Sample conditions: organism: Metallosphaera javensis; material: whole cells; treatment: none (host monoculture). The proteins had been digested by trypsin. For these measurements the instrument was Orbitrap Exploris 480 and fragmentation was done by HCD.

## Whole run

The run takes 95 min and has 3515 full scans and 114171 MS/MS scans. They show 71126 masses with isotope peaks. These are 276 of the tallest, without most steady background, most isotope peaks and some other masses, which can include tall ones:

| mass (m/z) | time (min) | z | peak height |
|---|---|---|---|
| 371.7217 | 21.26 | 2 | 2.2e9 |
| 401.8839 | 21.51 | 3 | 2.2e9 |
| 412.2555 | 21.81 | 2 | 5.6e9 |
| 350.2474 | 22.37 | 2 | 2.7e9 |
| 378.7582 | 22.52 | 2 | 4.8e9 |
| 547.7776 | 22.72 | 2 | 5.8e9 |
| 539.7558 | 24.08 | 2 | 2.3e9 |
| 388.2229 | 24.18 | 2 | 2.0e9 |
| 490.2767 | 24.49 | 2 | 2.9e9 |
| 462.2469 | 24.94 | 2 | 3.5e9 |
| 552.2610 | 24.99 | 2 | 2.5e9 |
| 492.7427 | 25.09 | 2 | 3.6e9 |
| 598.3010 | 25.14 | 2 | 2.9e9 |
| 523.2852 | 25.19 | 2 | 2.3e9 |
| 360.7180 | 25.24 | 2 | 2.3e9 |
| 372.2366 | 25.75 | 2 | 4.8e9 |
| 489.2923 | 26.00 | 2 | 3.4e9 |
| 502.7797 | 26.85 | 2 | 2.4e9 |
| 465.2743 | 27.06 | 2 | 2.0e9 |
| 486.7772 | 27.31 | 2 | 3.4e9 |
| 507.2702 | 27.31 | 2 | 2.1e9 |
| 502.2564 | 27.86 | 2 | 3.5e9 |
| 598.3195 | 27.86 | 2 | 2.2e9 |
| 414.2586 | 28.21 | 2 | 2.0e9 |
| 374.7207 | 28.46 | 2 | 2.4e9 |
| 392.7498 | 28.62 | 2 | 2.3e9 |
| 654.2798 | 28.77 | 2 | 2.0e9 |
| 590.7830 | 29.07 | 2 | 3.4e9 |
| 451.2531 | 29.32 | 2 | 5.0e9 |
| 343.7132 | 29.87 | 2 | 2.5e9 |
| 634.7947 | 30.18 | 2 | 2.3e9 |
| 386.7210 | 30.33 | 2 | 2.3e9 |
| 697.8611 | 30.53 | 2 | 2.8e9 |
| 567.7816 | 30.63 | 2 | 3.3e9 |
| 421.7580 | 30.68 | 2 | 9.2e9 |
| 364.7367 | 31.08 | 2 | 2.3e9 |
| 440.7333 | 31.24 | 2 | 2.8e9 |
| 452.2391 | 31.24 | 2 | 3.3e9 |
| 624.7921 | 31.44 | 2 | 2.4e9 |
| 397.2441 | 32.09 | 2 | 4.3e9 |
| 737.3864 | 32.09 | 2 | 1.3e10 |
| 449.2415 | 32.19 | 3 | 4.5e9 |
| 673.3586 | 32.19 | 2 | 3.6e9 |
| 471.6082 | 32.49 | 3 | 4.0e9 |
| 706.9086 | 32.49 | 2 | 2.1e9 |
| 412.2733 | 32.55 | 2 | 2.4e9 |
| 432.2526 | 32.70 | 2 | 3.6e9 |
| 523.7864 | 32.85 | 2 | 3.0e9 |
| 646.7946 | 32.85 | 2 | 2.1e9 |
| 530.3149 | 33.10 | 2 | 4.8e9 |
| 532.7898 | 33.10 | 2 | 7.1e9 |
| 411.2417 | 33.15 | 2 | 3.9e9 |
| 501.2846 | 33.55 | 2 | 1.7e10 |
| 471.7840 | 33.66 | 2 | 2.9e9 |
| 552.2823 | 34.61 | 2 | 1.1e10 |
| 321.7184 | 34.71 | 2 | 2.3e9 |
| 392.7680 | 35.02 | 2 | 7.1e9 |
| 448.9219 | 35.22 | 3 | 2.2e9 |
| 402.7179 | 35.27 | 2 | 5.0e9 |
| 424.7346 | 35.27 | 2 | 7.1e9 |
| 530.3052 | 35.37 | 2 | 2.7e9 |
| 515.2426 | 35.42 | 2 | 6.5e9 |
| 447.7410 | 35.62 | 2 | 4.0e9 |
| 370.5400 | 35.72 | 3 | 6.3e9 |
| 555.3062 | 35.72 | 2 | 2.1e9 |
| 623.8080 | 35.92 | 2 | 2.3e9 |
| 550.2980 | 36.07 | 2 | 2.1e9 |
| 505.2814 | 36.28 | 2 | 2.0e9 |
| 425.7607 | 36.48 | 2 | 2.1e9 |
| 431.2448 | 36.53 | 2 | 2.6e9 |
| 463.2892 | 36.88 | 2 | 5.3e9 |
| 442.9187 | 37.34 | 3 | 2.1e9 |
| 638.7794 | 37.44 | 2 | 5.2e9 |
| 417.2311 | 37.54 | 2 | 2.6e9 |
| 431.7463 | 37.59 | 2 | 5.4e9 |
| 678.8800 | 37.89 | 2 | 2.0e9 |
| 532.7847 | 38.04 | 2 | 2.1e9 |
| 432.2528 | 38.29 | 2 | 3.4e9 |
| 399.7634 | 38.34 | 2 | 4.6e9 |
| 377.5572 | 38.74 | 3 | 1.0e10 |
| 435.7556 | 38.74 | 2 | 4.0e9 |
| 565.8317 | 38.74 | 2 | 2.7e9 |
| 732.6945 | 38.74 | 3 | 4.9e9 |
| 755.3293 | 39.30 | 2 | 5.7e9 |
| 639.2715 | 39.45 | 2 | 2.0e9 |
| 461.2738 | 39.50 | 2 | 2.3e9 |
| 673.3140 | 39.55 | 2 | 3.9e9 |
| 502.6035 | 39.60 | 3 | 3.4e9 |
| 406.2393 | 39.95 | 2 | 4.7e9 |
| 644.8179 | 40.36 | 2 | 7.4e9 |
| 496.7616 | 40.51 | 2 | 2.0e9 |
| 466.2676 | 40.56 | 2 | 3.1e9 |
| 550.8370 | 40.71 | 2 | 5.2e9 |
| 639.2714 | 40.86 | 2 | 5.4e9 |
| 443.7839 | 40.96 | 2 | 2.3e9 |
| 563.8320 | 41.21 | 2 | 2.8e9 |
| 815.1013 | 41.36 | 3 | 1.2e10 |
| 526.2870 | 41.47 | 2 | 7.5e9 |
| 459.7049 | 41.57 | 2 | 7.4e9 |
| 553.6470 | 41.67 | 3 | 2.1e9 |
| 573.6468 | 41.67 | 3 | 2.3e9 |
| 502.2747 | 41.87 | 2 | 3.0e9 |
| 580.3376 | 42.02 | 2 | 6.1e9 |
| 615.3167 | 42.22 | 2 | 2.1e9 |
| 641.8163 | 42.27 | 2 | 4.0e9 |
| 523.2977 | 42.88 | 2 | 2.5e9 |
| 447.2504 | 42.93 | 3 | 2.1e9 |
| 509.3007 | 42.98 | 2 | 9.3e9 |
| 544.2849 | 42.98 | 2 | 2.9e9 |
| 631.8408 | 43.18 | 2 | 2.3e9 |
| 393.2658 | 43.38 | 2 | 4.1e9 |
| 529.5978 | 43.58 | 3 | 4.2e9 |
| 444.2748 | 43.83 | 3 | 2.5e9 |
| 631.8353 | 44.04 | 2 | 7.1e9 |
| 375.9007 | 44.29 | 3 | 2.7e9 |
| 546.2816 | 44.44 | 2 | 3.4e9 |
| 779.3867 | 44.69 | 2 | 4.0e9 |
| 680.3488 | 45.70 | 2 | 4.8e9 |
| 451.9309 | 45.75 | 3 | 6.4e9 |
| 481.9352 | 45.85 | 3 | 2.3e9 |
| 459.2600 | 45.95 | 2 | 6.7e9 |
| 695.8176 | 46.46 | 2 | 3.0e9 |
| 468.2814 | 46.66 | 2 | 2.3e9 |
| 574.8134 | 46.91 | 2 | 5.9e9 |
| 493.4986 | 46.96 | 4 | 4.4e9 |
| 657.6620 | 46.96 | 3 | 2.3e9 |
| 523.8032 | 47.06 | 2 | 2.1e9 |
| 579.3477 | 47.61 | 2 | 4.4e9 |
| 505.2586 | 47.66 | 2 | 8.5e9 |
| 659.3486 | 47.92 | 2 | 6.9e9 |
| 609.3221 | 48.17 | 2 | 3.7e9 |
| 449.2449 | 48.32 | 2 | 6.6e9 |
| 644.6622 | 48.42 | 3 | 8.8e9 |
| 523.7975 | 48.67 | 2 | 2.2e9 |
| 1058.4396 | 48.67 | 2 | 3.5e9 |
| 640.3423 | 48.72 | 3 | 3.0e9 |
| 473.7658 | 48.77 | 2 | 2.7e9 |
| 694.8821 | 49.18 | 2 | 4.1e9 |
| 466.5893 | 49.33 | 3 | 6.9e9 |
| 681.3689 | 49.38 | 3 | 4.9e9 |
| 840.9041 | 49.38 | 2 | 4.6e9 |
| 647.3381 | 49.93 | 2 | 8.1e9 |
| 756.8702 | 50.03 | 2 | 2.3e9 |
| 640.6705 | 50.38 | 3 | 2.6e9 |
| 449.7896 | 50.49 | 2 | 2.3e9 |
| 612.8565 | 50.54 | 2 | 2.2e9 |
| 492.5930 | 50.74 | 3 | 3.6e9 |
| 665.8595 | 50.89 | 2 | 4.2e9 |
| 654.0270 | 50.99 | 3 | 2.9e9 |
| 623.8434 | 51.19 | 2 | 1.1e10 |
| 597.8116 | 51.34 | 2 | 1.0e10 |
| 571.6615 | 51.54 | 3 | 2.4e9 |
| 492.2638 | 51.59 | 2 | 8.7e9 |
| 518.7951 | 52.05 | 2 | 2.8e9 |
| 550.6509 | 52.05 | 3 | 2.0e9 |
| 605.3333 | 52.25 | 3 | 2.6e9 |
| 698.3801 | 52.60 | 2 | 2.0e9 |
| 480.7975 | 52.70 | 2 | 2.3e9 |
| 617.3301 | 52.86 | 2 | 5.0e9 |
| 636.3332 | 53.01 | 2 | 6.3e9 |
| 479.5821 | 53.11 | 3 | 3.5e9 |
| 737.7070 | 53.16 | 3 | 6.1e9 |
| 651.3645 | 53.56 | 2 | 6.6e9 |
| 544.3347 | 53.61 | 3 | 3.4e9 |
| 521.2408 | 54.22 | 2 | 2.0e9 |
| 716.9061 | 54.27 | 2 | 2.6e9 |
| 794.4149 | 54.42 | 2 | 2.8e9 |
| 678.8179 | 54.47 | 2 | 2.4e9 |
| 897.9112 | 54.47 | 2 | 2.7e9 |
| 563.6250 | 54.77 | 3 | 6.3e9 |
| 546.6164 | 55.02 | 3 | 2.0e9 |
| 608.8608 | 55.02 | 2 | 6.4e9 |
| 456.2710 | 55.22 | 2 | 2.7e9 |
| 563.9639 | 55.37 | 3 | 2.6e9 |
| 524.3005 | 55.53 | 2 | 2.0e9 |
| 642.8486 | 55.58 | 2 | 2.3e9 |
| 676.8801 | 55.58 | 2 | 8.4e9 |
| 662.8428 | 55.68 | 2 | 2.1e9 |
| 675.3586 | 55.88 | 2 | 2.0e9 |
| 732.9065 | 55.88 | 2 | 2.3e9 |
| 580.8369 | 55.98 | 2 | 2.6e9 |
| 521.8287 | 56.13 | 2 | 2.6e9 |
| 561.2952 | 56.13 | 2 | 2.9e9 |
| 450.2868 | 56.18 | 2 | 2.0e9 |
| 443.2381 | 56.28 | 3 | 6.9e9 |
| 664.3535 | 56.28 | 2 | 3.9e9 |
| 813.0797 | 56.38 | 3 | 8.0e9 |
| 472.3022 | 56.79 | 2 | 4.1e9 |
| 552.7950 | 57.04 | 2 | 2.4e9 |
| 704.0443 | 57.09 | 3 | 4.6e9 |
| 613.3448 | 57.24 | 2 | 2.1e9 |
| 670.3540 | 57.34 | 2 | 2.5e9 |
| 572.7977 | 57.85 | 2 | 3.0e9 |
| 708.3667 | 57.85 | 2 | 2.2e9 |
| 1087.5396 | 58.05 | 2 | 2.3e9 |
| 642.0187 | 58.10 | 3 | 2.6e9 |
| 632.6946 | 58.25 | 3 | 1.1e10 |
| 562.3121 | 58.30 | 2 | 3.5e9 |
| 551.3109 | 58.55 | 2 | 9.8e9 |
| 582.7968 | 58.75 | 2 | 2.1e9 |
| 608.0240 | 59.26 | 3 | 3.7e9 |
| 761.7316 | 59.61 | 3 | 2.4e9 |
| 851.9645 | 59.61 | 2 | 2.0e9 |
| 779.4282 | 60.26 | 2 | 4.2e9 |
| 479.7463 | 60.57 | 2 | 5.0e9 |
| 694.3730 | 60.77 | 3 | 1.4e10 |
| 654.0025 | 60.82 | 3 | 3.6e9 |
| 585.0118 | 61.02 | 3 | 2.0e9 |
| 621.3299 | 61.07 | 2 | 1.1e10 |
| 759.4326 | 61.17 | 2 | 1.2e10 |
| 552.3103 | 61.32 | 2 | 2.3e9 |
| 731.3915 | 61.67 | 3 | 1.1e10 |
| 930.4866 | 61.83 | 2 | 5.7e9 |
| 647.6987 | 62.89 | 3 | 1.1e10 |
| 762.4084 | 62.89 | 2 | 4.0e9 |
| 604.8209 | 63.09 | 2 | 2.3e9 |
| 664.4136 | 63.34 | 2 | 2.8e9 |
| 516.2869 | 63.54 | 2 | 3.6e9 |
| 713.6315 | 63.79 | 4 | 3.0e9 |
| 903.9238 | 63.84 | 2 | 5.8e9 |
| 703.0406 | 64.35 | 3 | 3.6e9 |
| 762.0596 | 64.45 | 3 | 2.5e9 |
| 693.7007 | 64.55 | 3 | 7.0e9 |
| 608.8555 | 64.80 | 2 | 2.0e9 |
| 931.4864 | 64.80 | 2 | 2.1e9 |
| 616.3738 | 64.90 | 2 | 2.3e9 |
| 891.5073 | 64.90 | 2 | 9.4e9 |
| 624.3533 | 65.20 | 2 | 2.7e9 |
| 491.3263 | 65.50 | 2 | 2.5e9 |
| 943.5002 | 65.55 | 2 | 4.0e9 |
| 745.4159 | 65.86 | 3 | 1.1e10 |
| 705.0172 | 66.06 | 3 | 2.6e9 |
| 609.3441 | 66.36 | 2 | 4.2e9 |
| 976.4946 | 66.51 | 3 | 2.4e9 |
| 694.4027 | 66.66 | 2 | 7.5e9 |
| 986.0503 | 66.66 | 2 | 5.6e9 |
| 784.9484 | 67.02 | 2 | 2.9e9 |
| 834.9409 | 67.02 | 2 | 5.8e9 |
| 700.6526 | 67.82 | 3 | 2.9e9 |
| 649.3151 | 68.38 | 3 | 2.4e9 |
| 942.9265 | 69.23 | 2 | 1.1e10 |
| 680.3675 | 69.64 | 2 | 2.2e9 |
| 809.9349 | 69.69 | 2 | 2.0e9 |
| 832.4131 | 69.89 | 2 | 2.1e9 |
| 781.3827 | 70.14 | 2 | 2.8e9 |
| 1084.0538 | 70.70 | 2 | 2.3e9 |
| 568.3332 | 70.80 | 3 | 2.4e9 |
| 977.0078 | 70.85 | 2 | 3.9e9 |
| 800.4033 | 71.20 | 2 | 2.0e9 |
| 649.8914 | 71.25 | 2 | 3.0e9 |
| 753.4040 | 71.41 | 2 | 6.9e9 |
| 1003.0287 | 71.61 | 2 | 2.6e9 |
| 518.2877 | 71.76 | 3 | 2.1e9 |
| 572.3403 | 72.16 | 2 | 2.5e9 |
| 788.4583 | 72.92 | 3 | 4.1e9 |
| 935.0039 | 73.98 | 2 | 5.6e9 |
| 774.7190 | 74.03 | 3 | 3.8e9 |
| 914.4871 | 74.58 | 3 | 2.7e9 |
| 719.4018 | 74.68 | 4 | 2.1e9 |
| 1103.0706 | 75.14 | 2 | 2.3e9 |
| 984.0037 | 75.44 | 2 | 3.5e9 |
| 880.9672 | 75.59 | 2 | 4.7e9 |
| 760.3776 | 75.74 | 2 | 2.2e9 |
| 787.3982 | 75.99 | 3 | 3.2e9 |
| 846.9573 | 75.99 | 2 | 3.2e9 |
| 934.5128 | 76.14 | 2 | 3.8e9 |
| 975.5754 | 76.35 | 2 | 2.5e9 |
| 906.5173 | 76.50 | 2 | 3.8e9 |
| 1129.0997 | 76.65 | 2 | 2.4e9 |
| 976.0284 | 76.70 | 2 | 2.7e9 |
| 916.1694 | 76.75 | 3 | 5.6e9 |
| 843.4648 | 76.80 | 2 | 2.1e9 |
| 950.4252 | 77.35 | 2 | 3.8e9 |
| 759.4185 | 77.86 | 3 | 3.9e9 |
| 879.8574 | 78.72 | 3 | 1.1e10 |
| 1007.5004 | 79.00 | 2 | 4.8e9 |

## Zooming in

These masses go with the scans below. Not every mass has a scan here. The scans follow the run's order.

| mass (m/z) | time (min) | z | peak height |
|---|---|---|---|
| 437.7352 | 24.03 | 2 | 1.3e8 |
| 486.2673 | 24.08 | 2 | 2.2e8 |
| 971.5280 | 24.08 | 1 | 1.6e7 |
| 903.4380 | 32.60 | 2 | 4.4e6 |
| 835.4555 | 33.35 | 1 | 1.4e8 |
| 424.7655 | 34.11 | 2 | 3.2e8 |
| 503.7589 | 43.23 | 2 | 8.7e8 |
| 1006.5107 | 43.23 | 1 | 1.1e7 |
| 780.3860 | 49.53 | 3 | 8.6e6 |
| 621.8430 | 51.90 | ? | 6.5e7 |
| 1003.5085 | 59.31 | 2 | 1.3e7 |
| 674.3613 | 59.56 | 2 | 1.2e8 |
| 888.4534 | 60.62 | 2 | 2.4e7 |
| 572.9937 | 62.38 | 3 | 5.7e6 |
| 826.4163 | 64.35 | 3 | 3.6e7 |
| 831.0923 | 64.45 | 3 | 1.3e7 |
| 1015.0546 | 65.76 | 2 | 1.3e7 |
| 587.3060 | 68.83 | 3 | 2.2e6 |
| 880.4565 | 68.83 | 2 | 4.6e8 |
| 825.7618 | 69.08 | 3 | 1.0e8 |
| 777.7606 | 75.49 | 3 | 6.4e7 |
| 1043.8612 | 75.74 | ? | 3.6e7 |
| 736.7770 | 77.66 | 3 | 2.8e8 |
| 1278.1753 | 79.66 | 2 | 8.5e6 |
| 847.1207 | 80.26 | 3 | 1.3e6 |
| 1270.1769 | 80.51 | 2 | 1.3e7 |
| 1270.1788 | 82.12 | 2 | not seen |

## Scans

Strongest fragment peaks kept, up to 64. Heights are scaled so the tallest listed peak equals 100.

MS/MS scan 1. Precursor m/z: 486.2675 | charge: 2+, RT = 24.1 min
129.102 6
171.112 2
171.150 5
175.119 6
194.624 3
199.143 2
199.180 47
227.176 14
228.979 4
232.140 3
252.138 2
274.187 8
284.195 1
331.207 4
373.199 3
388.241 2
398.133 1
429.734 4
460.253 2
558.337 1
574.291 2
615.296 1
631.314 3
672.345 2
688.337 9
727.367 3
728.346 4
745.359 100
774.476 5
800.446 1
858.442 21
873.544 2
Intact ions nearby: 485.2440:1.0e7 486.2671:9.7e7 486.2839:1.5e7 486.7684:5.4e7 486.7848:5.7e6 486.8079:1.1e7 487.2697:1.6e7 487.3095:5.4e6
Peak assignments: [(745.359, "y8"), (199.180, "a2"), (858.442, "y9"), (227.176, "b2"), (688.337, "y7"), (175.119, "y1"), (331.207, "y3"), (232.140, "y2"), (631.314, "y6"), (574.291, "y5"), (171.112, "internal-LG"), (460.253, "y4"), (284.195, "b3")]
Putative IDs:
1. ILGGGNEVGR: 99%

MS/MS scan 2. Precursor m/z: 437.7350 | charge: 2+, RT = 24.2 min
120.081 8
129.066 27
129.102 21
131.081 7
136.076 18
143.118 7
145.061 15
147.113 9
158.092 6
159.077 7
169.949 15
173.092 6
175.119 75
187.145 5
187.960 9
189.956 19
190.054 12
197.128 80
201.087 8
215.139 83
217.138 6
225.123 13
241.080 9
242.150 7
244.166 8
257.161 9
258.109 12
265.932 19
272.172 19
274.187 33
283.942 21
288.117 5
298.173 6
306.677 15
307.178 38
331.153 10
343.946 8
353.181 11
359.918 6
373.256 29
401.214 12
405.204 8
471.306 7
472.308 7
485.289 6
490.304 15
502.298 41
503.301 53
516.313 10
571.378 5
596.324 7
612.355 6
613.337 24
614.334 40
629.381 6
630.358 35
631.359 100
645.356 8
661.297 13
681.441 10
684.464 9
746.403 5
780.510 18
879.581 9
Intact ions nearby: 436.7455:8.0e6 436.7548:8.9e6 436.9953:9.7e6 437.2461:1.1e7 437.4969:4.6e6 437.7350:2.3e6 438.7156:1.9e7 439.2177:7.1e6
Peak assignments: [(175.119, "y1"), (274.187, "y2"), (129.066, "b2"), (516.313, "y4"), (257.161, "y2-NH3"), (645.356, "y5"), (158.092, "y1-NH3"), (746.403, "y6")]
Putative IDs:
1. GATEELVR: 80%

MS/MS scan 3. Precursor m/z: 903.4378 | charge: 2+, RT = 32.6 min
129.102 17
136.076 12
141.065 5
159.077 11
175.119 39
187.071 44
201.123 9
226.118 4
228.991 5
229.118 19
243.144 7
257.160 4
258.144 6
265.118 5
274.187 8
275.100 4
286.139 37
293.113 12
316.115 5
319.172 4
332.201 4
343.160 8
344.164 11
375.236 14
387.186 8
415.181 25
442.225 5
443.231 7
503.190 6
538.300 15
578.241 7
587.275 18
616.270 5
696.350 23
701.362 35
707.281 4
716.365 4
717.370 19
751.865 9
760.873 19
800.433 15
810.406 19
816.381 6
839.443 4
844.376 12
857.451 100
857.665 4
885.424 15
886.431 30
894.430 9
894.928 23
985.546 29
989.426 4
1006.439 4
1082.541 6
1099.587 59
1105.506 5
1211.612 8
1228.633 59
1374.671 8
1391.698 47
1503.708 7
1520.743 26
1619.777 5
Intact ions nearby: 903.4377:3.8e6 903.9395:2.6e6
Peak assignments: [(857.451, "y7"), (1228.633, "y10"), (1099.587, "y9"), (1391.698, "y11"), (187.071, "b2"), (175.119, "y1"), (286.139, "b3"), (701.362, "y5"), (985.546, "y8"), (1520.743, "y12"), (415.181, "b4"), (696.350, "y11++"), (894.928, "p-NH3++"), (229.118, "internal-EV"), (760.873, "y12++"), (810.406, "y13++"), (800.433, "y6"), (538.300, "y4"), (375.236, "y3"), (293.113, "internal-EY"), (136.076, "Y immonium"), (159.077, "a2"), (201.123, "internal-TV"), (894.430, "p-H2O++"), (751.865, "y12-H2O++"), (1374.671, "y11-NH3"), (1211.612, "y10-NH3"), (274.187, "y2"), (387.186, "a4"), (1503.708, "y12-NH3"), (243.144, "internal-NK"), (578.241, "b5"), (258.144, "a3"), (816.381, "b14++"), (1105.506, "b10"), (265.118, "internal-YT"), (1006.439, "b9"), (839.443, "y7-H2O"), (257.160, "y2-NH3"), (707.281, "b6"), (275.100, "internal-EY-H2O"), (989.426, "b9-NH3")]
Putative IDs:
1. GEVEYENKGVYYTVR: 99%

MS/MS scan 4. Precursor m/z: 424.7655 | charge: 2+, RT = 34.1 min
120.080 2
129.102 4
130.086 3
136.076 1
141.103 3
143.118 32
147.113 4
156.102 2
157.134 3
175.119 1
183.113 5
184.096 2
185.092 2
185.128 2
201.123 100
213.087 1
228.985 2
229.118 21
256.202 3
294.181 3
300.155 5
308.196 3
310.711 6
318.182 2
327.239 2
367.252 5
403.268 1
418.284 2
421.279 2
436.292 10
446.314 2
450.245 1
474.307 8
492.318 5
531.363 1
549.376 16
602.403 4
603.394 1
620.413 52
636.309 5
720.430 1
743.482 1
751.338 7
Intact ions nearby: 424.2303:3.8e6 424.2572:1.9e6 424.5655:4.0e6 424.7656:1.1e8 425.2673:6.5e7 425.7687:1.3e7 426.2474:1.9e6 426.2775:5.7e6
Peak assignments: [(201.123, "a2"), (620.413, "y5"), (229.118, "b2"), (549.376, "y4"), (436.292, "y3"), (474.307, "internal-ALK[+14.0157]F"), (310.711, "y5++"), (367.252, "y6++"), (300.155, "b3"), (129.102, "y1-H2O"), (147.113, "y1"), (157.134, "internal-LA-CO"), (256.202, "internal-LK[+14.0157]"), (130.086, "y1-NH3"), (294.181, "y2"), (327.239, "internal-ALK[+14.0157]"), (120.080, "F immonium"), (418.284, "y3-H2O"), (185.128, "internal-LA"), (531.363, "y4-H2O"), (403.268, "internal-LK[+14.0157]F")]
Putative IDs:
1. DLALK[+14.0157]FK: 85%

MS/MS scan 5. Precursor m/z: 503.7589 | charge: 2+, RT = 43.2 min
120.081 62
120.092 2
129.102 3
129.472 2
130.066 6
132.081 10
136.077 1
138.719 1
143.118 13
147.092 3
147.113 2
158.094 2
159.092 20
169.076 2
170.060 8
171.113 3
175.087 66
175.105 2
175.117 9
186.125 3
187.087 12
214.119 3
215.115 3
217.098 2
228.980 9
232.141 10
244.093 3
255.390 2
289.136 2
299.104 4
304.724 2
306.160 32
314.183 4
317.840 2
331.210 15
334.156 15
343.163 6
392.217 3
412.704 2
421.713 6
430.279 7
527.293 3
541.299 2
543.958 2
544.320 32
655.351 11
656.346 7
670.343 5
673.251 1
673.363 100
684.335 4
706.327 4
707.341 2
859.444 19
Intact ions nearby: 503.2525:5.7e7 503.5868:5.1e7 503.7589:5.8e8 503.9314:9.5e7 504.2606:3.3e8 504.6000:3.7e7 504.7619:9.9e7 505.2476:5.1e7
Peak assignments: [(673.363, "y6"), (120.081, "F immonium"), (306.160, "a2"), (544.320, "y5"), (159.092, "W immonium"), (859.444, "y7"), (334.156, "b2"), (331.210, "y3"), (655.351, "y6-H2O"), (232.141, "y2"), (175.117, "y1"), (430.279, "y4"), (343.163, "internal-ENV"), (421.713, "y7-NH3++"), (314.183, "y3-NH3"), (527.293, "y5-NH3"), (244.093, "internal-EN"), (215.115, "y2-NH3"), (186.125, "internal-NV-CO"), (214.119, "internal-NV"), (158.094, "y1-NH3")]
Putative IDs:
1. FWENVVGR: 99%

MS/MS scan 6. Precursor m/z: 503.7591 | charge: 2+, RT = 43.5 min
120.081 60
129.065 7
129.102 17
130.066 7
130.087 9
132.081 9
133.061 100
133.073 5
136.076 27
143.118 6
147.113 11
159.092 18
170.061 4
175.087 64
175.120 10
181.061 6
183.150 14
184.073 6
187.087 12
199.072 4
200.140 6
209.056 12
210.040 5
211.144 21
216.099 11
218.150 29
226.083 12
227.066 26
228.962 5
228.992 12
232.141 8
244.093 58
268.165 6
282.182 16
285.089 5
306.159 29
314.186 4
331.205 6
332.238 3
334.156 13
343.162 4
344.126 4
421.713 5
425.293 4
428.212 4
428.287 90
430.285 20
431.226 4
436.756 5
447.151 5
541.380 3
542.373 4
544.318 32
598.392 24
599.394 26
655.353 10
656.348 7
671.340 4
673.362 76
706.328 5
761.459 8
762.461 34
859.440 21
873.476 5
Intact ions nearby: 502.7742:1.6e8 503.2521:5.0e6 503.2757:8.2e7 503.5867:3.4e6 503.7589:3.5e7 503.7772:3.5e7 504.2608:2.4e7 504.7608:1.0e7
The same precursor as scan 5 and at about the same time. Shared peaks include scan 5's b2, y1, y2, y3, y4, y5, y6 and y7.
Peak assignments: [(673.362, "y6"), (120.081, "F immonium"), (544.318, "y5"), (306.159, "a2"), (859.440, "y7"), (430.285, "y4"), (159.092, "W immonium"), (334.156, "b2"), (175.120, "y1"), (655.353, "y6-H2O"), (232.141, "y2"), (656.348, "y6-NH3"), (331.205, "y3"), (421.713, "y7-NH3++"), (314.186, "y3-NH3"), (343.162, "internal-ENV")]
Putative IDs:
1. FWENVVGR: 99%

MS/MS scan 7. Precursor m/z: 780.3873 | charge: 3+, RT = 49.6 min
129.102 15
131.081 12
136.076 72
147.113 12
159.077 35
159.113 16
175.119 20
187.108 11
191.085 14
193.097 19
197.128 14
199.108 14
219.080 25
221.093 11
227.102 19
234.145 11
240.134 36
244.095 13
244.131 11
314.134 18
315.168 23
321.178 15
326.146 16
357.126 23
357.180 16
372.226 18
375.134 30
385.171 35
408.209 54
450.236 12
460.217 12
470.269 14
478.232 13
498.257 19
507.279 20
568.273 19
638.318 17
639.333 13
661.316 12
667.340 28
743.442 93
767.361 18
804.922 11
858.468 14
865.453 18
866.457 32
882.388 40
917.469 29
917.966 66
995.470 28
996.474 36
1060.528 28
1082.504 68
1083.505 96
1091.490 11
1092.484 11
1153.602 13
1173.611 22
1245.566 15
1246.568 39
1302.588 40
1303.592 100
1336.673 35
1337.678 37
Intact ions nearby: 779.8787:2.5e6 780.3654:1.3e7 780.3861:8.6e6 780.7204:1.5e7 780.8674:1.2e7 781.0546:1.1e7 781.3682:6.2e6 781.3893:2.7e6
Peak assignments: [(743.442, "y6"), (136.076, "Y immonium"), (1337.678, "y11 M+1"), (385.171, "internal-PESA"), (1336.673, "y11"), (375.134, "b4-H2O"), (917.469, "y16++"), (1060.528, "y9"), (219.080, "b2"), (1173.611, "y10"), (175.119, "y1"), (498.257, "internal-PESAI"), (314.134, "internal-PES"), (372.226, "y6++"), (858.468, "y7"), (191.085, "a2"), (661.316, "internal-PESAIY"), (244.131, "y4-NH3++")]
Putative IDs:
1. MSSSIPESAIYLSDDPK[+14.0157]TVER: 30%
2. MSSSIPESAIYLSDDPKTVE[+14.0157]R: 10%

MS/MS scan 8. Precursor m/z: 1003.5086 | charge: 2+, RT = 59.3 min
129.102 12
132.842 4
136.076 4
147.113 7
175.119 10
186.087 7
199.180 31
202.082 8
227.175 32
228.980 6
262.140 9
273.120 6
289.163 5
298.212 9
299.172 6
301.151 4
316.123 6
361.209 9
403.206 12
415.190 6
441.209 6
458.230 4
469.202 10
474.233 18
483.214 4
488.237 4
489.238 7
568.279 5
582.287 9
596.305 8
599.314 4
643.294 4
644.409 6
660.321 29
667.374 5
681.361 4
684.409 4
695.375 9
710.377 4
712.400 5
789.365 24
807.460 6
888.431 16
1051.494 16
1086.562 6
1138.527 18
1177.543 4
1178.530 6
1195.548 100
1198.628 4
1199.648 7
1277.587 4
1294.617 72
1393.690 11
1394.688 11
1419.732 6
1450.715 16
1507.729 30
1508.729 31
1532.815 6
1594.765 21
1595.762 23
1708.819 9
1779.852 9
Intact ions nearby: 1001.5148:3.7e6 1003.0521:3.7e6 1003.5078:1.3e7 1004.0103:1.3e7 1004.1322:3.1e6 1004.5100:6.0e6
Peak assignments: [(1195.548, "y10"), (1294.617, "y11"), (227.175, "b2"), (199.180, "a2"), (1508.729, "y14 M+1"), (1507.729, "y14"), (660.321, "y5"), (789.365, "y6"), (1595.762, "y15 M+1"), (1594.765, "y15"), (1138.527, "y9"), (888.431, "y7"), (1450.715, "y13"), (1051.494, "y8"), (403.206, "y3"), (1394.688, "y12 M+1"), (1393.690, "y12"), (175.119, "y1"), (298.212, "b3"), (695.375, "b8-NH3"), (1779.852, "y17"), (1708.819, "y16"), (202.082, "internal-NS"), (596.305, "b7-NH3"), (186.087, "internal-AN"), (1199.648, "b13-H2O"), (1178.530, "y10-NH3"), (299.172, "internal-LAN"), (316.123, "internal-NSGG"), (273.120, "internal-ANS"), (289.163, "y2"), (712.400, "b8"), (301.151, "internal-SGGV"), (136.076, "Y immonium"), (1177.543, "y10-H2O"), (643.294, "y5-NH3"), (1277.587, "y11-NH3")]
Putative IDs:
1. ILANSGGVVGSYVEWANNR: 99%

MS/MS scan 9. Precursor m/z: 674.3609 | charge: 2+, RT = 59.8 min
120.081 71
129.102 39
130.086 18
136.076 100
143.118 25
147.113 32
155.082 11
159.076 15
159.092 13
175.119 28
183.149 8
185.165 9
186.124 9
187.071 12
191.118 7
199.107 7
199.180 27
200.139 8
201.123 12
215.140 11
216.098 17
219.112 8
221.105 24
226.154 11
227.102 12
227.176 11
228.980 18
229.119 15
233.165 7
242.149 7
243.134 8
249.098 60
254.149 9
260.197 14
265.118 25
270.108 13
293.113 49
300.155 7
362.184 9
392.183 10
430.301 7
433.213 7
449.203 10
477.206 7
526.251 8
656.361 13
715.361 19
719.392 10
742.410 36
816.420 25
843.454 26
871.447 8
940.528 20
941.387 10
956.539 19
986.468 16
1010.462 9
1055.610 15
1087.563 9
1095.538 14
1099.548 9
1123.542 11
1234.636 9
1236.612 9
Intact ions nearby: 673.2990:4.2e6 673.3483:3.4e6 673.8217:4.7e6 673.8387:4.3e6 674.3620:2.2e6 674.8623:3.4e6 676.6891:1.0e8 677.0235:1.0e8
Peak assignments: [(136.076, "Y immonium"), (293.113, "b2"), (742.410, "y6"), (175.119, "y1"), (843.454, "y7"), (265.118, "a2"), (956.539, "y8"), (1055.610, "y9"), (392.183, "b3")]
Putative IDs:
1. YEVLTPLDIER: 99%

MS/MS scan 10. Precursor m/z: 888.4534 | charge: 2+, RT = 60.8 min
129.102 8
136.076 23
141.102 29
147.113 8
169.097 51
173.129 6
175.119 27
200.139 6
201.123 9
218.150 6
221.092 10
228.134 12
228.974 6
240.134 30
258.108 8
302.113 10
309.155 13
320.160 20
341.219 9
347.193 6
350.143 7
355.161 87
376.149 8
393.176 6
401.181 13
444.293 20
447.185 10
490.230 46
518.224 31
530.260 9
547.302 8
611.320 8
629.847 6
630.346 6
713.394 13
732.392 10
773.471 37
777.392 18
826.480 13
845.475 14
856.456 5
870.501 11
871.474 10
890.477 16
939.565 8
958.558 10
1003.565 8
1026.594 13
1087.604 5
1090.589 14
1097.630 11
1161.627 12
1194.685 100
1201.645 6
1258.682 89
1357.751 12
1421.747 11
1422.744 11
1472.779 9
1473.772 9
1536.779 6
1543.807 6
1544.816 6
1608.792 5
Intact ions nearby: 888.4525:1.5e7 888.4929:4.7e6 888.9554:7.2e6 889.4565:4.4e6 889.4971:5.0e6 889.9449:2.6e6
Peak assignments: [(1194.685, "y12-CH4SO"), (1258.682, "y12"), (355.161, "b4"), (169.097, "b2"), (490.230, "a5"), (518.224, "b5"), (240.134, "b3"), (141.102, "a2"), (175.119, "y1"), (136.076, "Y immonium"), (444.293, "y4"), (777.392, "y7"), (890.477, "y8"), (1090.589, "y10"), (1026.594, "y10-CH4SO"), (713.394, "y7-CH4SO"), (826.480, "y8-CH4SO"), (1161.627, "y11"), (1357.751, "y13-CH4SO"), (1097.630, "y11-CH4SO"), (1422.744, "y13 M+1"), (1421.747, "y13"), (447.185, "internal-ADYP"), (201.123, "internal-SL"), (1473.772, "y14-CH4SO M+1"), (1472.779, "y14-CH4SO"), (1003.565, "y9"), (258.108, "internal-AAD"), (376.149, "internal-DYP"), (939.565, "y9-CH4SO"), (630.346, "y12++ M+1"), (1544.816, "y15-CH4SO M+1"), (173.129, "internal-SL-CO"), (1536.779, "y14"), (629.847, "y12++"), (1543.807, "y15-CH4SO"), (856.456, "p-CH4SO++")]
Putative IDs:
1. PAADYPASLIAM[+15.9949]DAVVR: 99%

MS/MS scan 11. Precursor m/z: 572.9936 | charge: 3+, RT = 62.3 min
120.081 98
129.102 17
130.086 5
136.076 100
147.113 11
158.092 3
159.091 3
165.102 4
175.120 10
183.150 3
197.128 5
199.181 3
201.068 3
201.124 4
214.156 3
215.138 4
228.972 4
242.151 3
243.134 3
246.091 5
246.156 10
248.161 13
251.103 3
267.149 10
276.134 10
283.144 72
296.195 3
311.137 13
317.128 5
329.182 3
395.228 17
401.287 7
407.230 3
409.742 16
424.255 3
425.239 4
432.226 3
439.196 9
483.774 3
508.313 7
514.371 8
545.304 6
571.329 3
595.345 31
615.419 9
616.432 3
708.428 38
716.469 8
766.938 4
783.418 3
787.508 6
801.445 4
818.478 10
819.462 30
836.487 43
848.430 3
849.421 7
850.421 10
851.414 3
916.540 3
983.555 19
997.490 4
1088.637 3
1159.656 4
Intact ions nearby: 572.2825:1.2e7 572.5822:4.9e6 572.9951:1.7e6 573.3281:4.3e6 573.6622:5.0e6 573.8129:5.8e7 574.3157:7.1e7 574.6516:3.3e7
Peak assignments: [(175.120, "y1"), (615.419, "y5"), (716.469, "y6"), (514.371, "y4"), (401.287, "y3"), (787.508, "y7"), (246.091, "b2"), (317.128, "b3"), (801.445, "b8"), (1159.656, "y11"), (783.418, "b8-H2O"), (1088.637, "y10"), (916.540, "y8"), (158.092, "y1-NH3"), (571.329, "y11-H2O++")]
Putative IDs:
1. MNAIKAATEATTLILR: 90%
Likely also present: YFQISLFTK/2 at m/z 573.81, with y1 147.113, y2 248.161, b2 311.137, y3 395.228, b3 439.196, y4 508.313, y5 595.345, y6 708.428, y7 836.487, y8 983.555

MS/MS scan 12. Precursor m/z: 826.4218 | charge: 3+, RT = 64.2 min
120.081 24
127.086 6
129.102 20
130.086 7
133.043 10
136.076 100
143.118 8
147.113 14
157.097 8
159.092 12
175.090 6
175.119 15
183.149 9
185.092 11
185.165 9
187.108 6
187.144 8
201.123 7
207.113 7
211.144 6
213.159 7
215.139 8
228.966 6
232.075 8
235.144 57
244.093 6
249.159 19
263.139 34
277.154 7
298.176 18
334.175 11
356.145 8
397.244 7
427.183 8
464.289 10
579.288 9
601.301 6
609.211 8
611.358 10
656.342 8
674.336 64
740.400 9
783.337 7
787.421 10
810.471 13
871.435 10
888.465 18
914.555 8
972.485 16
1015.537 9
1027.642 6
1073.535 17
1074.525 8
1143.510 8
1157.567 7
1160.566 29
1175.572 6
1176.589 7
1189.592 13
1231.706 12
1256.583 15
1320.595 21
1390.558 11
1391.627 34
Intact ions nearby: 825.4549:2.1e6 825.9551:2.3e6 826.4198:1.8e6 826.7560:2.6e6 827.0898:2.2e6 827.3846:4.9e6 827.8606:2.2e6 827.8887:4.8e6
Peak assignments: [(136.076, "Y immonium"), (674.336, "y6"), (129.102, "y1-H2O"), (249.159, "a2"), (888.465, "y8"), (147.113, "y1"), (1189.592, "y11"), (787.421, "y7"), (871.435, "y8-NH3"), (579.288, "b10-H2O++"), (1074.525, "b9"), (427.183, "internal-PEEA"), (356.145, "internal-PEE"), (656.342, "b5"), (277.154, "b2"), (1157.567, "b10-H2O"), (130.086, "y1-NH3"), (1175.572, "b10")]
Putative IDs:
1. YIELHGLTM[+15.9949]TLSDVTIPEEATK: 90%
Likely also present: VYAC[+57.0215]STTMEFFGLK/2 at m/z 827.38, with b2 263.139, b3 334.175, y4 464.289, y5 611.358, y6 740.400, b7 783.337, y8 972.485, y9 1073.535, y10 1160.566, y11 1320.595, y12 1391.627

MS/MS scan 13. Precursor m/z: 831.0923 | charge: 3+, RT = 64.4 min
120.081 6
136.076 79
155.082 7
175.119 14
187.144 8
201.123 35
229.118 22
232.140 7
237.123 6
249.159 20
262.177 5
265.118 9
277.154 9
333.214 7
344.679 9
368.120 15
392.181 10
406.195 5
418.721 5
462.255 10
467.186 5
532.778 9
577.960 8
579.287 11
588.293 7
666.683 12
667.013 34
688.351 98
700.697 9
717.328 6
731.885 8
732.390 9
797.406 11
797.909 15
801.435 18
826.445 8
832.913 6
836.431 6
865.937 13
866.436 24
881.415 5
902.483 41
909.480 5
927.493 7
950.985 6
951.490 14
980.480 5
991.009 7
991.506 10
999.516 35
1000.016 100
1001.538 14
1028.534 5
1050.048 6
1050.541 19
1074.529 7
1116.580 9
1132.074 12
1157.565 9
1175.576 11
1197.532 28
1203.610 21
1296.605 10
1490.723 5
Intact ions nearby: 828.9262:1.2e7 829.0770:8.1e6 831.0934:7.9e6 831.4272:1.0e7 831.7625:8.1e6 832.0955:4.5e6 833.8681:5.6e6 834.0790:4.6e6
Peak assignments: no assignments
Putative IDs: unidentified

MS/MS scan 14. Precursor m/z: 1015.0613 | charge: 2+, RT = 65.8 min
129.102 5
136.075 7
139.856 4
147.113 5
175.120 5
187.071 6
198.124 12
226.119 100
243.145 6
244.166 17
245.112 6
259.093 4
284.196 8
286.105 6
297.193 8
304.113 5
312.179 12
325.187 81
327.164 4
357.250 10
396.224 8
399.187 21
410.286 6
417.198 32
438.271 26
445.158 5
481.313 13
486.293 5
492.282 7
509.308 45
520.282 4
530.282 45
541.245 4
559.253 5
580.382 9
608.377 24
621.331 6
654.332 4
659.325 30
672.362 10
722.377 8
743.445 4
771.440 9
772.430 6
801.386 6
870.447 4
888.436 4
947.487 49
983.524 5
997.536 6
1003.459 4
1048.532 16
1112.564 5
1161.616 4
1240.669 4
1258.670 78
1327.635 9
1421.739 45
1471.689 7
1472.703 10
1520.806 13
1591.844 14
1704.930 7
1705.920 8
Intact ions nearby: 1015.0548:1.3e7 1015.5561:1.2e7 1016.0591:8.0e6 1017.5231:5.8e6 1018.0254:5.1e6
Peak assignments: [(226.119, "b2"), (325.187, "b3"), (1258.670, "y11"), (947.487, "y8"), (1421.739, "y12"), (509.308, "b5"), (438.271, "b4"), (608.377, "b6"), (1048.532, "y9"), (1591.844, "y14"), (1520.806, "y13"), (481.313, "a5"), (198.124, "a2"), (771.440, "b7"), (580.382, "a6"), (284.196, "internal-VLA"), (1705.920, "y15 M+1"), (297.193, "a3"), (722.377, "y6"), (136.075, "Y immonium"), (492.282, "b5-NH3"), (1704.930, "y15"), (621.331, "y5"), (147.113, "y1"), (559.253, "internal-PQTTM"), (129.102, "y1-H2O"), (743.445, "a7"), (327.164, "internal-TPQ"), (1240.669, "y11-H2O"), (520.282, "y4"), (1161.616, "y10")]
Putative IDs:
1. PQVLAVYPITPQTTMLEK: 90%

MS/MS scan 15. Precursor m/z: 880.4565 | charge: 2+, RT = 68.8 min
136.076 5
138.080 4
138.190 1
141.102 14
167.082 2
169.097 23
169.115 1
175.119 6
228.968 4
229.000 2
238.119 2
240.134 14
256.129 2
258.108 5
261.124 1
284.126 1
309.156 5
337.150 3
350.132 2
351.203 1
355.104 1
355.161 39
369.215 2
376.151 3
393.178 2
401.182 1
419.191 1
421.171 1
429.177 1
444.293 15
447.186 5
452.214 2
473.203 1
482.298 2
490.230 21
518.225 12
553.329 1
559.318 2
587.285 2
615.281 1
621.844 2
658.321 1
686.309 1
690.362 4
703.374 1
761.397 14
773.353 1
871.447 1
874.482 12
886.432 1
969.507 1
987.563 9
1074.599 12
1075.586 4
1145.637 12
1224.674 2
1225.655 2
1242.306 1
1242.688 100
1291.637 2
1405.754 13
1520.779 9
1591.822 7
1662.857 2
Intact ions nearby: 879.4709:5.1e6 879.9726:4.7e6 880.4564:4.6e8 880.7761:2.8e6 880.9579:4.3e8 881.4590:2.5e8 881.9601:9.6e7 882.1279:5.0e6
Compared with scan 10, this peptide measures about 15.99 Da lighter. The peaks in common include scan 10's b2, b3, b4, b5, y1 and y4. Moved by the same mass: that scan's y7 to 761.397, y8 to 874.482, y9 to 987.563, y10 to 1074.599, y11 to 1145.637.
Peak assignments: [(1242.688, "y12"), (355.161, "b4"), (169.097, "b2"), (490.230, "a5"), (444.293, "y4"), (761.397, "y7"), (240.134, "b3"), (141.102, "a2"), (1405.754, "y13"), (1074.599, "y10"), (874.482, "y8"), (1145.637, "y11"), (518.225, "b5"), (1520.779, "y14"), (987.563, "y9"), (1591.822, "y15"), (175.119, "y1"), (136.076, "Y immonium"), (447.186, "internal-ADYP"), (258.108, "internal-AAD"), (690.362, "y6"), (376.151, "internal-DYP"), (337.150, "b4-H2O"), (1662.857, "y16"), (621.844, "y12++"), (369.215, "internal-PASL"), (559.318, "y5"), (1224.674, "y12-H2O"), (256.129, "internal-PAS"), (1225.655, "y12-NH3"), (238.119, "internal-PAS-H2O"), (482.298, "internal-PASLI"), (350.132, "internal-ADY"), (587.285, "a6"), (261.124, "internal-YP"), (686.309, "b7"), (773.353, "b8"), (871.447, "p-H2O++"), (703.374, "y13++"), (886.432, "b9"), (658.321, "a7"), (419.191, "internal-YPAS"), (421.171, "internal-AADY"), (615.281, "b6")]
Putative IDs:
1. PAADYPASLIAMDAVVR: 99%

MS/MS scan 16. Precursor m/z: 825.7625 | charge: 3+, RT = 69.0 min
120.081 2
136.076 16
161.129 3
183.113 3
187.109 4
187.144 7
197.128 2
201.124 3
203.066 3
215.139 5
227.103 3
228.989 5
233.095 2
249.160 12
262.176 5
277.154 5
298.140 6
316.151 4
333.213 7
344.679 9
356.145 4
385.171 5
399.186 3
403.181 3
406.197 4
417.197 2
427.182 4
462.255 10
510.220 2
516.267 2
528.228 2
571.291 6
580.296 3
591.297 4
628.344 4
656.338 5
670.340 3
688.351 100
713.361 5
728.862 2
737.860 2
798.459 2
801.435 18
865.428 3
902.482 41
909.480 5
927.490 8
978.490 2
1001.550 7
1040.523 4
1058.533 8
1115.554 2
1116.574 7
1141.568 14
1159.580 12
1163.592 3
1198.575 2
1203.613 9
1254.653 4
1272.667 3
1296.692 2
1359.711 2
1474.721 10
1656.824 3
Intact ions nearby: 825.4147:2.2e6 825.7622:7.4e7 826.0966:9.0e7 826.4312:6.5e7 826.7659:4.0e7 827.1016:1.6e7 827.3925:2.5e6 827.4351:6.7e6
Peak assignments: no assignments
Putative IDs: no confident match

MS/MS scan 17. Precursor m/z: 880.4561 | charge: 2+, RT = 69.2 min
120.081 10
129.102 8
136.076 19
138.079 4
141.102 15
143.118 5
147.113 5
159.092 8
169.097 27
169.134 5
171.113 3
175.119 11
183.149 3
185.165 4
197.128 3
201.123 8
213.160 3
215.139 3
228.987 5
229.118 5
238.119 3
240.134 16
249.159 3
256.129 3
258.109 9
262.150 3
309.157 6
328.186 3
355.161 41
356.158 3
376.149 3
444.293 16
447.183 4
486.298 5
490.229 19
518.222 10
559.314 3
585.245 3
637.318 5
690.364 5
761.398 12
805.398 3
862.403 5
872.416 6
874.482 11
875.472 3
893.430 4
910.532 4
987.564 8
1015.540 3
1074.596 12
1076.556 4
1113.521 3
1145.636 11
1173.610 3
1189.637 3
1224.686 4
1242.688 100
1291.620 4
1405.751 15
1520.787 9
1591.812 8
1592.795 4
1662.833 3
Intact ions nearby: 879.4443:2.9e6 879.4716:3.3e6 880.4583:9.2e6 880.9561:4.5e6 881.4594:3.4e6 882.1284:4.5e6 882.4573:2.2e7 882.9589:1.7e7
The same precursor as scan 15 and at about the same time. Shared peaks include that scan's y8, y9, y10, y11, y12, y13, y14 and y15.
Peak assignments: [(1242.688, "y12"), (355.161, "b4"), (169.097, "b2"), (490.229, "a5"), (136.076, "Y immonium"), (240.134, "b3"), (444.293, "y4"), (141.102, "a2"), (1405.751, "y13"), (1074.596, "y10"), (761.398, "y7"), (1145.636, "y11"), (874.482, "y8"), (175.119, "y1"), (518.222, "b5"), (1520.787, "y14"), (258.109, "internal-AAD"), (201.123, "internal-SL"), (987.564, "y9"), (1591.812, "y15"), (690.364, "y6"), (143.118, "internal-AV-CO"), (1224.686, "y12-H2O"), (256.129, "internal-PAS"), (238.119, "internal-PAS-H2O"), (559.314, "y5"), (171.113, "internal-AV"), (376.149, "internal-DYP")]
Putative IDs:
1. PAADYPASLIAMDAVVR: 99%

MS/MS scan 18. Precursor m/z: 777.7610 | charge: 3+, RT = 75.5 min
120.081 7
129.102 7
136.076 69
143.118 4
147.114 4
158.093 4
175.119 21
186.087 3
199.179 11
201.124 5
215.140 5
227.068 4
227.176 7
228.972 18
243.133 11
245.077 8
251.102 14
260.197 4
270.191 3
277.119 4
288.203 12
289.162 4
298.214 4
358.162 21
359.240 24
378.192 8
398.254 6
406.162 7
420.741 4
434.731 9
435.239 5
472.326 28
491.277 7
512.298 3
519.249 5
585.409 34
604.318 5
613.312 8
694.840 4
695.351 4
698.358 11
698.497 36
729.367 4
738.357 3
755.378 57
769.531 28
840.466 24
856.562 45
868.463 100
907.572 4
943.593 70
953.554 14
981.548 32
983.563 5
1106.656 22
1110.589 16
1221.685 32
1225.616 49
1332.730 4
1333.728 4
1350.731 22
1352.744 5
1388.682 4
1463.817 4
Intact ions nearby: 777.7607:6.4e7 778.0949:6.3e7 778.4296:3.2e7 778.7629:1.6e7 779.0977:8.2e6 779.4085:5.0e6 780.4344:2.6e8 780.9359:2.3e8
Peak assignments: [(868.463, "b9"), (943.593, "y9"), (136.076, "Y immonium"), (755.378, "b8"), (1225.616, "b12"), (856.562, "y8"), (698.497, "y6"), (585.409, "y5"), (1221.685, "y11"), (981.548, "b10"), (472.326, "y4"), (769.531, "y7"), (359.240, "y3"), (840.466, "a9"), (1106.656, "y10"), (1350.731, "y12"), (358.162, "internal-LED"), (175.119, "y1"), (1110.589, "b11"), (953.554, "a10"), (251.102, "internal-YS"), (288.203, "y2"), (243.133, "internal-LE"), (698.358, "b7"), (199.179, "internal-LL-CO"), (434.731, "b9++"), (613.312, "b12++"), (245.077, "internal-ED"), (378.192, "b8++"), (491.277, "b10++"), (227.176, "internal-LL"), (398.254, "b3"), (215.140, "internal-LE-CO"), (227.068, "internal-ED-H2O"), (1463.817, "y13"), (158.093, "y1-NH3"), (298.214, "internal-ALL"), (1388.682, "b13"), (694.840, "b13++"), (270.191, "b2"), (512.298, "b5"), (738.357, "b14++"), (186.087, "internal-QG")]
Putative IDs:
1. RLQGGGEGLLEDYSSALLLALR: 99%

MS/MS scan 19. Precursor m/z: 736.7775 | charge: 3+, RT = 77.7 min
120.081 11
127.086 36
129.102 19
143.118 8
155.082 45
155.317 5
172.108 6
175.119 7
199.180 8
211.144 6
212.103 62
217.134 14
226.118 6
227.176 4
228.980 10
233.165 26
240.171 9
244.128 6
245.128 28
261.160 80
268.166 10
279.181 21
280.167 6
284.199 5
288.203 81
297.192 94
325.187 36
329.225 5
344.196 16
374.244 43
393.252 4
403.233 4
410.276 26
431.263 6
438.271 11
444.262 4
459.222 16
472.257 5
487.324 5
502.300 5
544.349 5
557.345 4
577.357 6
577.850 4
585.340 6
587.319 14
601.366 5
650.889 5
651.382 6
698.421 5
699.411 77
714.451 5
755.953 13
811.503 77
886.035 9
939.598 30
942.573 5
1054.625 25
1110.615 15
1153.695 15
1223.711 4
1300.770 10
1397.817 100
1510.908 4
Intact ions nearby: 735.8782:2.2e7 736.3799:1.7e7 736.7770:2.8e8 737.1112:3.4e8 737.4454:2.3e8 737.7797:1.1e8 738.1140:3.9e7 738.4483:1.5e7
Peak assignments: [(1397.817, "b13"), (297.192, "a4"), (288.203, "y2"), (261.160, "internal-IF"), (811.503, "b8"), (699.411, "b13++"), (212.103, "b3"), (155.082, "b2"), (374.244, "internal-IIF"), (325.187, "b4"), (127.086, "a2"), (939.598, "y8"), (245.128, "internal-PF"), (233.165, "internal-IF-CO"), (410.276, "a5"), (1054.625, "y9"), (459.222, "internal-PFVD"), (344.196, "internal-PFV"), (1153.695, "y10"), (587.319, "internal-PFVDK"), (217.134, "internal-PF-CO"), (755.953, "y13++"), (438.271, "b5"), (120.081, "F immonium"), (268.166, "internal-PGI"), (1300.770, "y11"), (886.035, "y15++"), (199.180, "internal-II-CO"), (175.119, "y1"), (244.128, "internal-DK"), (431.263, "internal-GIIF"), (585.340, "b6"), (577.357, "y10++"), (211.144, "internal-IP"), (601.366, "y5"), (650.889, "y11++"), (942.573, "y16++"), (698.421, "b7"), (502.300, "y4"), (714.451, "y6"), (284.199, "internal-GII"), (227.176, "internal-II"), (1510.908, "y13"), (557.345, "a6"), (403.233, "y3")]
Putative IDs:
1. GPGIIFLIPFVDKPIVVDLR: 99%

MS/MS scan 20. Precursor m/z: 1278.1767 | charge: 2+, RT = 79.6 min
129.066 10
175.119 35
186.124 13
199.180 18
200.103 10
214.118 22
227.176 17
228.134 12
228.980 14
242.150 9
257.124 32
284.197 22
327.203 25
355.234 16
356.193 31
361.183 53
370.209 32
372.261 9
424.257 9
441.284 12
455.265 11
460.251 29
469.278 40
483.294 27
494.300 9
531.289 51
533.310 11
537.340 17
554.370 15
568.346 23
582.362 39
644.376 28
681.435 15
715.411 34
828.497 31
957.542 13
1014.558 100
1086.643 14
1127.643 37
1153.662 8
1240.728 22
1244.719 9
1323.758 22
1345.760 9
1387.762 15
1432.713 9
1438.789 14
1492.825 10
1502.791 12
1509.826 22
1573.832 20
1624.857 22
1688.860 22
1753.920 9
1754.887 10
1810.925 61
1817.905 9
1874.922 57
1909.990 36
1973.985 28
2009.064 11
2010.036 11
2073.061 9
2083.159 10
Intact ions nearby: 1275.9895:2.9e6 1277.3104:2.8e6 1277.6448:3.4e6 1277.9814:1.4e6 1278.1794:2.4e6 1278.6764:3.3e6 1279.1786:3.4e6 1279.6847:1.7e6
Peak assignments: [(1014.558, "y10"), (1810.925, "y18-CH4SO"), (1874.922, "y18"), (361.183, "y3"), (531.289, "y5"), (582.362, "b6"), (1127.643, "y11"), (1909.990, "y19-CH4SO"), (175.119, "y1"), (715.411, "y7"), (370.209, "internal-LGAQ"), (257.124, "internal-GAQ"), (356.193, "internal-GAQV"), (828.497, "y8"), (460.251, "y4"), (644.376, "y6"), (1973.985, "y19"), (483.294, "b5"), (1688.860, "y16"), (1240.728, "y12"), (1624.857, "y16-CH4SO"), (1509.826, "y15-CH4SO"), (1323.758, "y13-CH4SO"), (284.197, "b3"), (1573.832, "y15"), (199.180, "a2"), (227.176, "b2"), (355.234, "b4"), (1387.762, "y13"), (554.370, "a6"), (681.435, "b7"), (1438.789, "y14-CH4SO"), (957.542, "y9"), (228.134, "internal-QV"), (1502.791, "y14"), (2009.064, "y20-CH4SO"), (129.066, "internal-GA"), (200.103, "internal-AQ"), (242.150, "internal-LGA"), (2073.061, "y20"), (1817.905, "y17")]
Putative IDs:
1. ILGAQVVGEDADM[+15.9949]LIGELALAVGER: 99%
Likely also present: NVLFPFAFQFTGTPILSISESIK/2 at m/z 1278.69, with b2 214.118, b3 327.203, y10 1086.643, y12 1244.719, y13 1345.760, y14 1492.825

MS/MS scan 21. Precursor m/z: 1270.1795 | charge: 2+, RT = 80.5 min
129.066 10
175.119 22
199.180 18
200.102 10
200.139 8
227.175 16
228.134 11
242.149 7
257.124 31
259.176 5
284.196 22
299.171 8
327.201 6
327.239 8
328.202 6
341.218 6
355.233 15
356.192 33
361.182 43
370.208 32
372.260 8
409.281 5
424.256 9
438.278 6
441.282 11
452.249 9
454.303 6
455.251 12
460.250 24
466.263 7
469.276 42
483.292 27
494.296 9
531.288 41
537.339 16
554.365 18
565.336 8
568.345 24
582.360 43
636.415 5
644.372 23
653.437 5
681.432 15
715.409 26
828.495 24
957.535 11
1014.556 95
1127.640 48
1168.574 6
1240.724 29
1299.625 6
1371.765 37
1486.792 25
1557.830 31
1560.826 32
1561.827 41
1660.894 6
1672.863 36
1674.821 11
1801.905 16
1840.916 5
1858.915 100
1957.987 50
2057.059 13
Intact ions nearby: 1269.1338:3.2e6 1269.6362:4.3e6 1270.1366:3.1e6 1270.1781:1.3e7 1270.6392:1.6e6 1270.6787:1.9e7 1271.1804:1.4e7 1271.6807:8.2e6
Compared with scan 20, this peptide measures about 15.99 Da lighter. Shared peaks include scan 20's y5, y6, y7, y8, y9, y10, y11 and y12. Shifted by that mass: scan 20's y13 to 1371.765, y14 to 1486.792, y15 to 1557.830, y16 to 1672.863, y17 to 1801.905.
Peak assignments: [(1858.915, "y18"), (1014.556, "y10"), (1957.987, "y19"), (1127.640, "y11"), (582.360, "b6"), (361.182, "y3"), (531.288, "y5"), (1371.765, "y13"), (1672.863, "y16"), (356.192, "internal-GAQV"), (370.208, "internal-LGAQ"), (1557.830, "y15"), (257.124, "internal-GAQ"), (1240.724, "y12"), (483.292, "b5"), (715.409, "y7"), (1486.792, "y14"), (460.250, "y4"), (828.495, "y8"), (644.372, "y6"), (175.119, "y1"), (284.196, "b3"), (199.180, "a2"), (554.365, "a6"), (1801.905, "y17"), (227.175, "b2"), (681.432, "b7"), (355.233, "b4"), (2057.059, "y20"), (957.535, "y9"), (228.134, "internal-QV"), (129.066, "internal-GA"), (200.102, "internal-AQ"), (200.139, "internal-QV-CO"), (299.171, "internal-AQV"), (565.336, "b6-NH3"), (327.239, "a4"), (242.149, "internal-LGA"), (466.263, "b5-NH3"), (341.218, "internal-LAVG"), (1168.574, "b12"), (1299.625, "b13"), (327.201, "internal-QVV"), (653.437, "a7"), (1840.916, "y18-H2O")]
Putative IDs:
1. ILGAQVVGEDADMLIGELALAVGER: 99%

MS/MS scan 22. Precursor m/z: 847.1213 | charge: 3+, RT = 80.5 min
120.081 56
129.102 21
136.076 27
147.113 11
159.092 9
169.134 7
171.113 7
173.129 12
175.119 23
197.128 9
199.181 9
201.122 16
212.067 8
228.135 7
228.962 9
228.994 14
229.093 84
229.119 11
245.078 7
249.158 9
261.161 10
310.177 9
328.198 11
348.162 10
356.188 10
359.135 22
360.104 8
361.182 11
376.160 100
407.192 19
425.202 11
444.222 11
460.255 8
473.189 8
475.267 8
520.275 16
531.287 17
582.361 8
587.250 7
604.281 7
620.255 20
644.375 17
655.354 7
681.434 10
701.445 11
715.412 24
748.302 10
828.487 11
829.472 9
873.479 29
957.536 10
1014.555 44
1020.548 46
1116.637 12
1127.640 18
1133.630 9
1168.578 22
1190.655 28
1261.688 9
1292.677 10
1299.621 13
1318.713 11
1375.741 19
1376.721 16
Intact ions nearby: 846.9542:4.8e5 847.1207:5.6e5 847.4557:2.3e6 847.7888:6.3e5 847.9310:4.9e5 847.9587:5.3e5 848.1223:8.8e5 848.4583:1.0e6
Same neutral mass as scan 21, in a different charge state and at about the same time. Recurring here: that scan's y4, y5, y6, y7, y8, y9, y10 and y11.
Peak assignments: [(1014.555, "y10"), (715.412, "y7"), (175.119, "y1"), (1168.578, "b12"), (1127.640, "y11"), (644.375, "y6"), (531.287, "y5"), (1299.621, "b13"), (828.487, "y8"), (361.182, "y3"), (681.434, "b7"), (957.536, "y9"), (199.181, "a2"), (582.361, "b6"), (460.255, "y4"), (228.135, "internal-AVG")]
Putative IDs:
1. ILGAQVVGEDADMLIGELALAVGER: 99%
Likely also present: FGIGGAGLFGDLQALTR/2 at m/z 846.96, with y8 873.479, y9 1020.548, y10 1133.630, y11 1190.655, y12 1261.688, y13 1318.713

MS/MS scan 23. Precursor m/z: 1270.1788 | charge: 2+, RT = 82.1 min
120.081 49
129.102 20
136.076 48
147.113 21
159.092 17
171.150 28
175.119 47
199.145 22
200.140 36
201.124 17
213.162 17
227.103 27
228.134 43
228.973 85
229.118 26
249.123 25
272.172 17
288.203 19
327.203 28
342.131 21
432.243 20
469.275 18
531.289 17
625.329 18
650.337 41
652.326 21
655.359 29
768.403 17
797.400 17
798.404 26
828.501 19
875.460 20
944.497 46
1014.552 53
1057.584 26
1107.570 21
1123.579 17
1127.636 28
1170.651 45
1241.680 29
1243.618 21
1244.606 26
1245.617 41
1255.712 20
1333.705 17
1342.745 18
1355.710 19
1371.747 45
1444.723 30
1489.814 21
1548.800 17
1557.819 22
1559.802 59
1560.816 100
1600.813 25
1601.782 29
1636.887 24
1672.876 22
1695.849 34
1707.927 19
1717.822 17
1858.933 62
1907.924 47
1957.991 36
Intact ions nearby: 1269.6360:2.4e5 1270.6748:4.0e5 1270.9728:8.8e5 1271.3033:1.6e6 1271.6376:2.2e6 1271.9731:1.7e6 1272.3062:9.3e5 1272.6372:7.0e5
Same neutral mass as scan 22, in a different charge state, but 2 min later. The peaks in common include that scan's y1, y5, y8, y10 and y11.
Peak assignments: [(1858.933, "y18"), (1014.552, "y10"), (175.119, "y1"), (1371.747, "y13"), (1957.991, "y19"), (1127.636, "y11"), (1557.819, "y15"), (1672.876, "y16"), (828.501, "y8"), (531.289, "y5")]
Putative IDs:
1. ILGAQVVGEDADMLIGELALAVGER: 90%

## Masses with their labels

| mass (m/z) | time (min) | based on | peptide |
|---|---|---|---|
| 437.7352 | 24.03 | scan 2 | GATEELVR (uncertain) |
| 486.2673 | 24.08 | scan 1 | ILGGGNEVGR |
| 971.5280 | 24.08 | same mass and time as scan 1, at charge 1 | ILGGGNEVGR |
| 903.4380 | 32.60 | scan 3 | GEVEYENKGVYYTVR |
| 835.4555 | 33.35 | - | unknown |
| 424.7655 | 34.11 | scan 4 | DLALK[+14.0157]FK |
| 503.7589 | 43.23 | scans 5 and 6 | FWENVVGR |
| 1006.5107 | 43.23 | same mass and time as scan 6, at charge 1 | FWENVVGR |
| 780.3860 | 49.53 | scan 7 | MSSSIPESAIYLSDDPK[+14.0157]TVER (only a guess) |
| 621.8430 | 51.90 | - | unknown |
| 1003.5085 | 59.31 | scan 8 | ILANSGGVVGSYVEWANNR |
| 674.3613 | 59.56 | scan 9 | YEVLTPLDIER |
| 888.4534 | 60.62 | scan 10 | PAADYPASLIAM[+15.9949]DAVVR |
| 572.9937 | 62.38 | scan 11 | MNAIKAATEATTLILR |
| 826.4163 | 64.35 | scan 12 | YIELHGLTM[+15.9949]TLSDVTIPEEATK |
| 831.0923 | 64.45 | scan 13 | unknown |
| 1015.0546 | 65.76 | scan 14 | PQVLAVYPITPQTTMLEK |
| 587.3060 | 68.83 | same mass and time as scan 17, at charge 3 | PAADYPASLIAMDAVVR |
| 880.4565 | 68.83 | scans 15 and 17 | PAADYPASLIAMDAVVR |
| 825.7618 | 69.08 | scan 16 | unknown |
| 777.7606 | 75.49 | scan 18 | RLQGGGEGLLEDYSSALLLALR |
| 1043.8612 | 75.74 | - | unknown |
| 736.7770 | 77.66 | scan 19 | GPGIIFLIPFVDKPIVVDLR |
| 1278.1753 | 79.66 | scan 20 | ILGAQVVGEDADM[+15.9949]LIGELALAVGER |
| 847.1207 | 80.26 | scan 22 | ILGAQVVGEDADMLIGELALAVGER |
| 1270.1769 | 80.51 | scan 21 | ILGAQVVGEDADMLIGELALAVGER |
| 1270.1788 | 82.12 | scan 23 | ILGAQVVGEDADMLIGELALAVGER |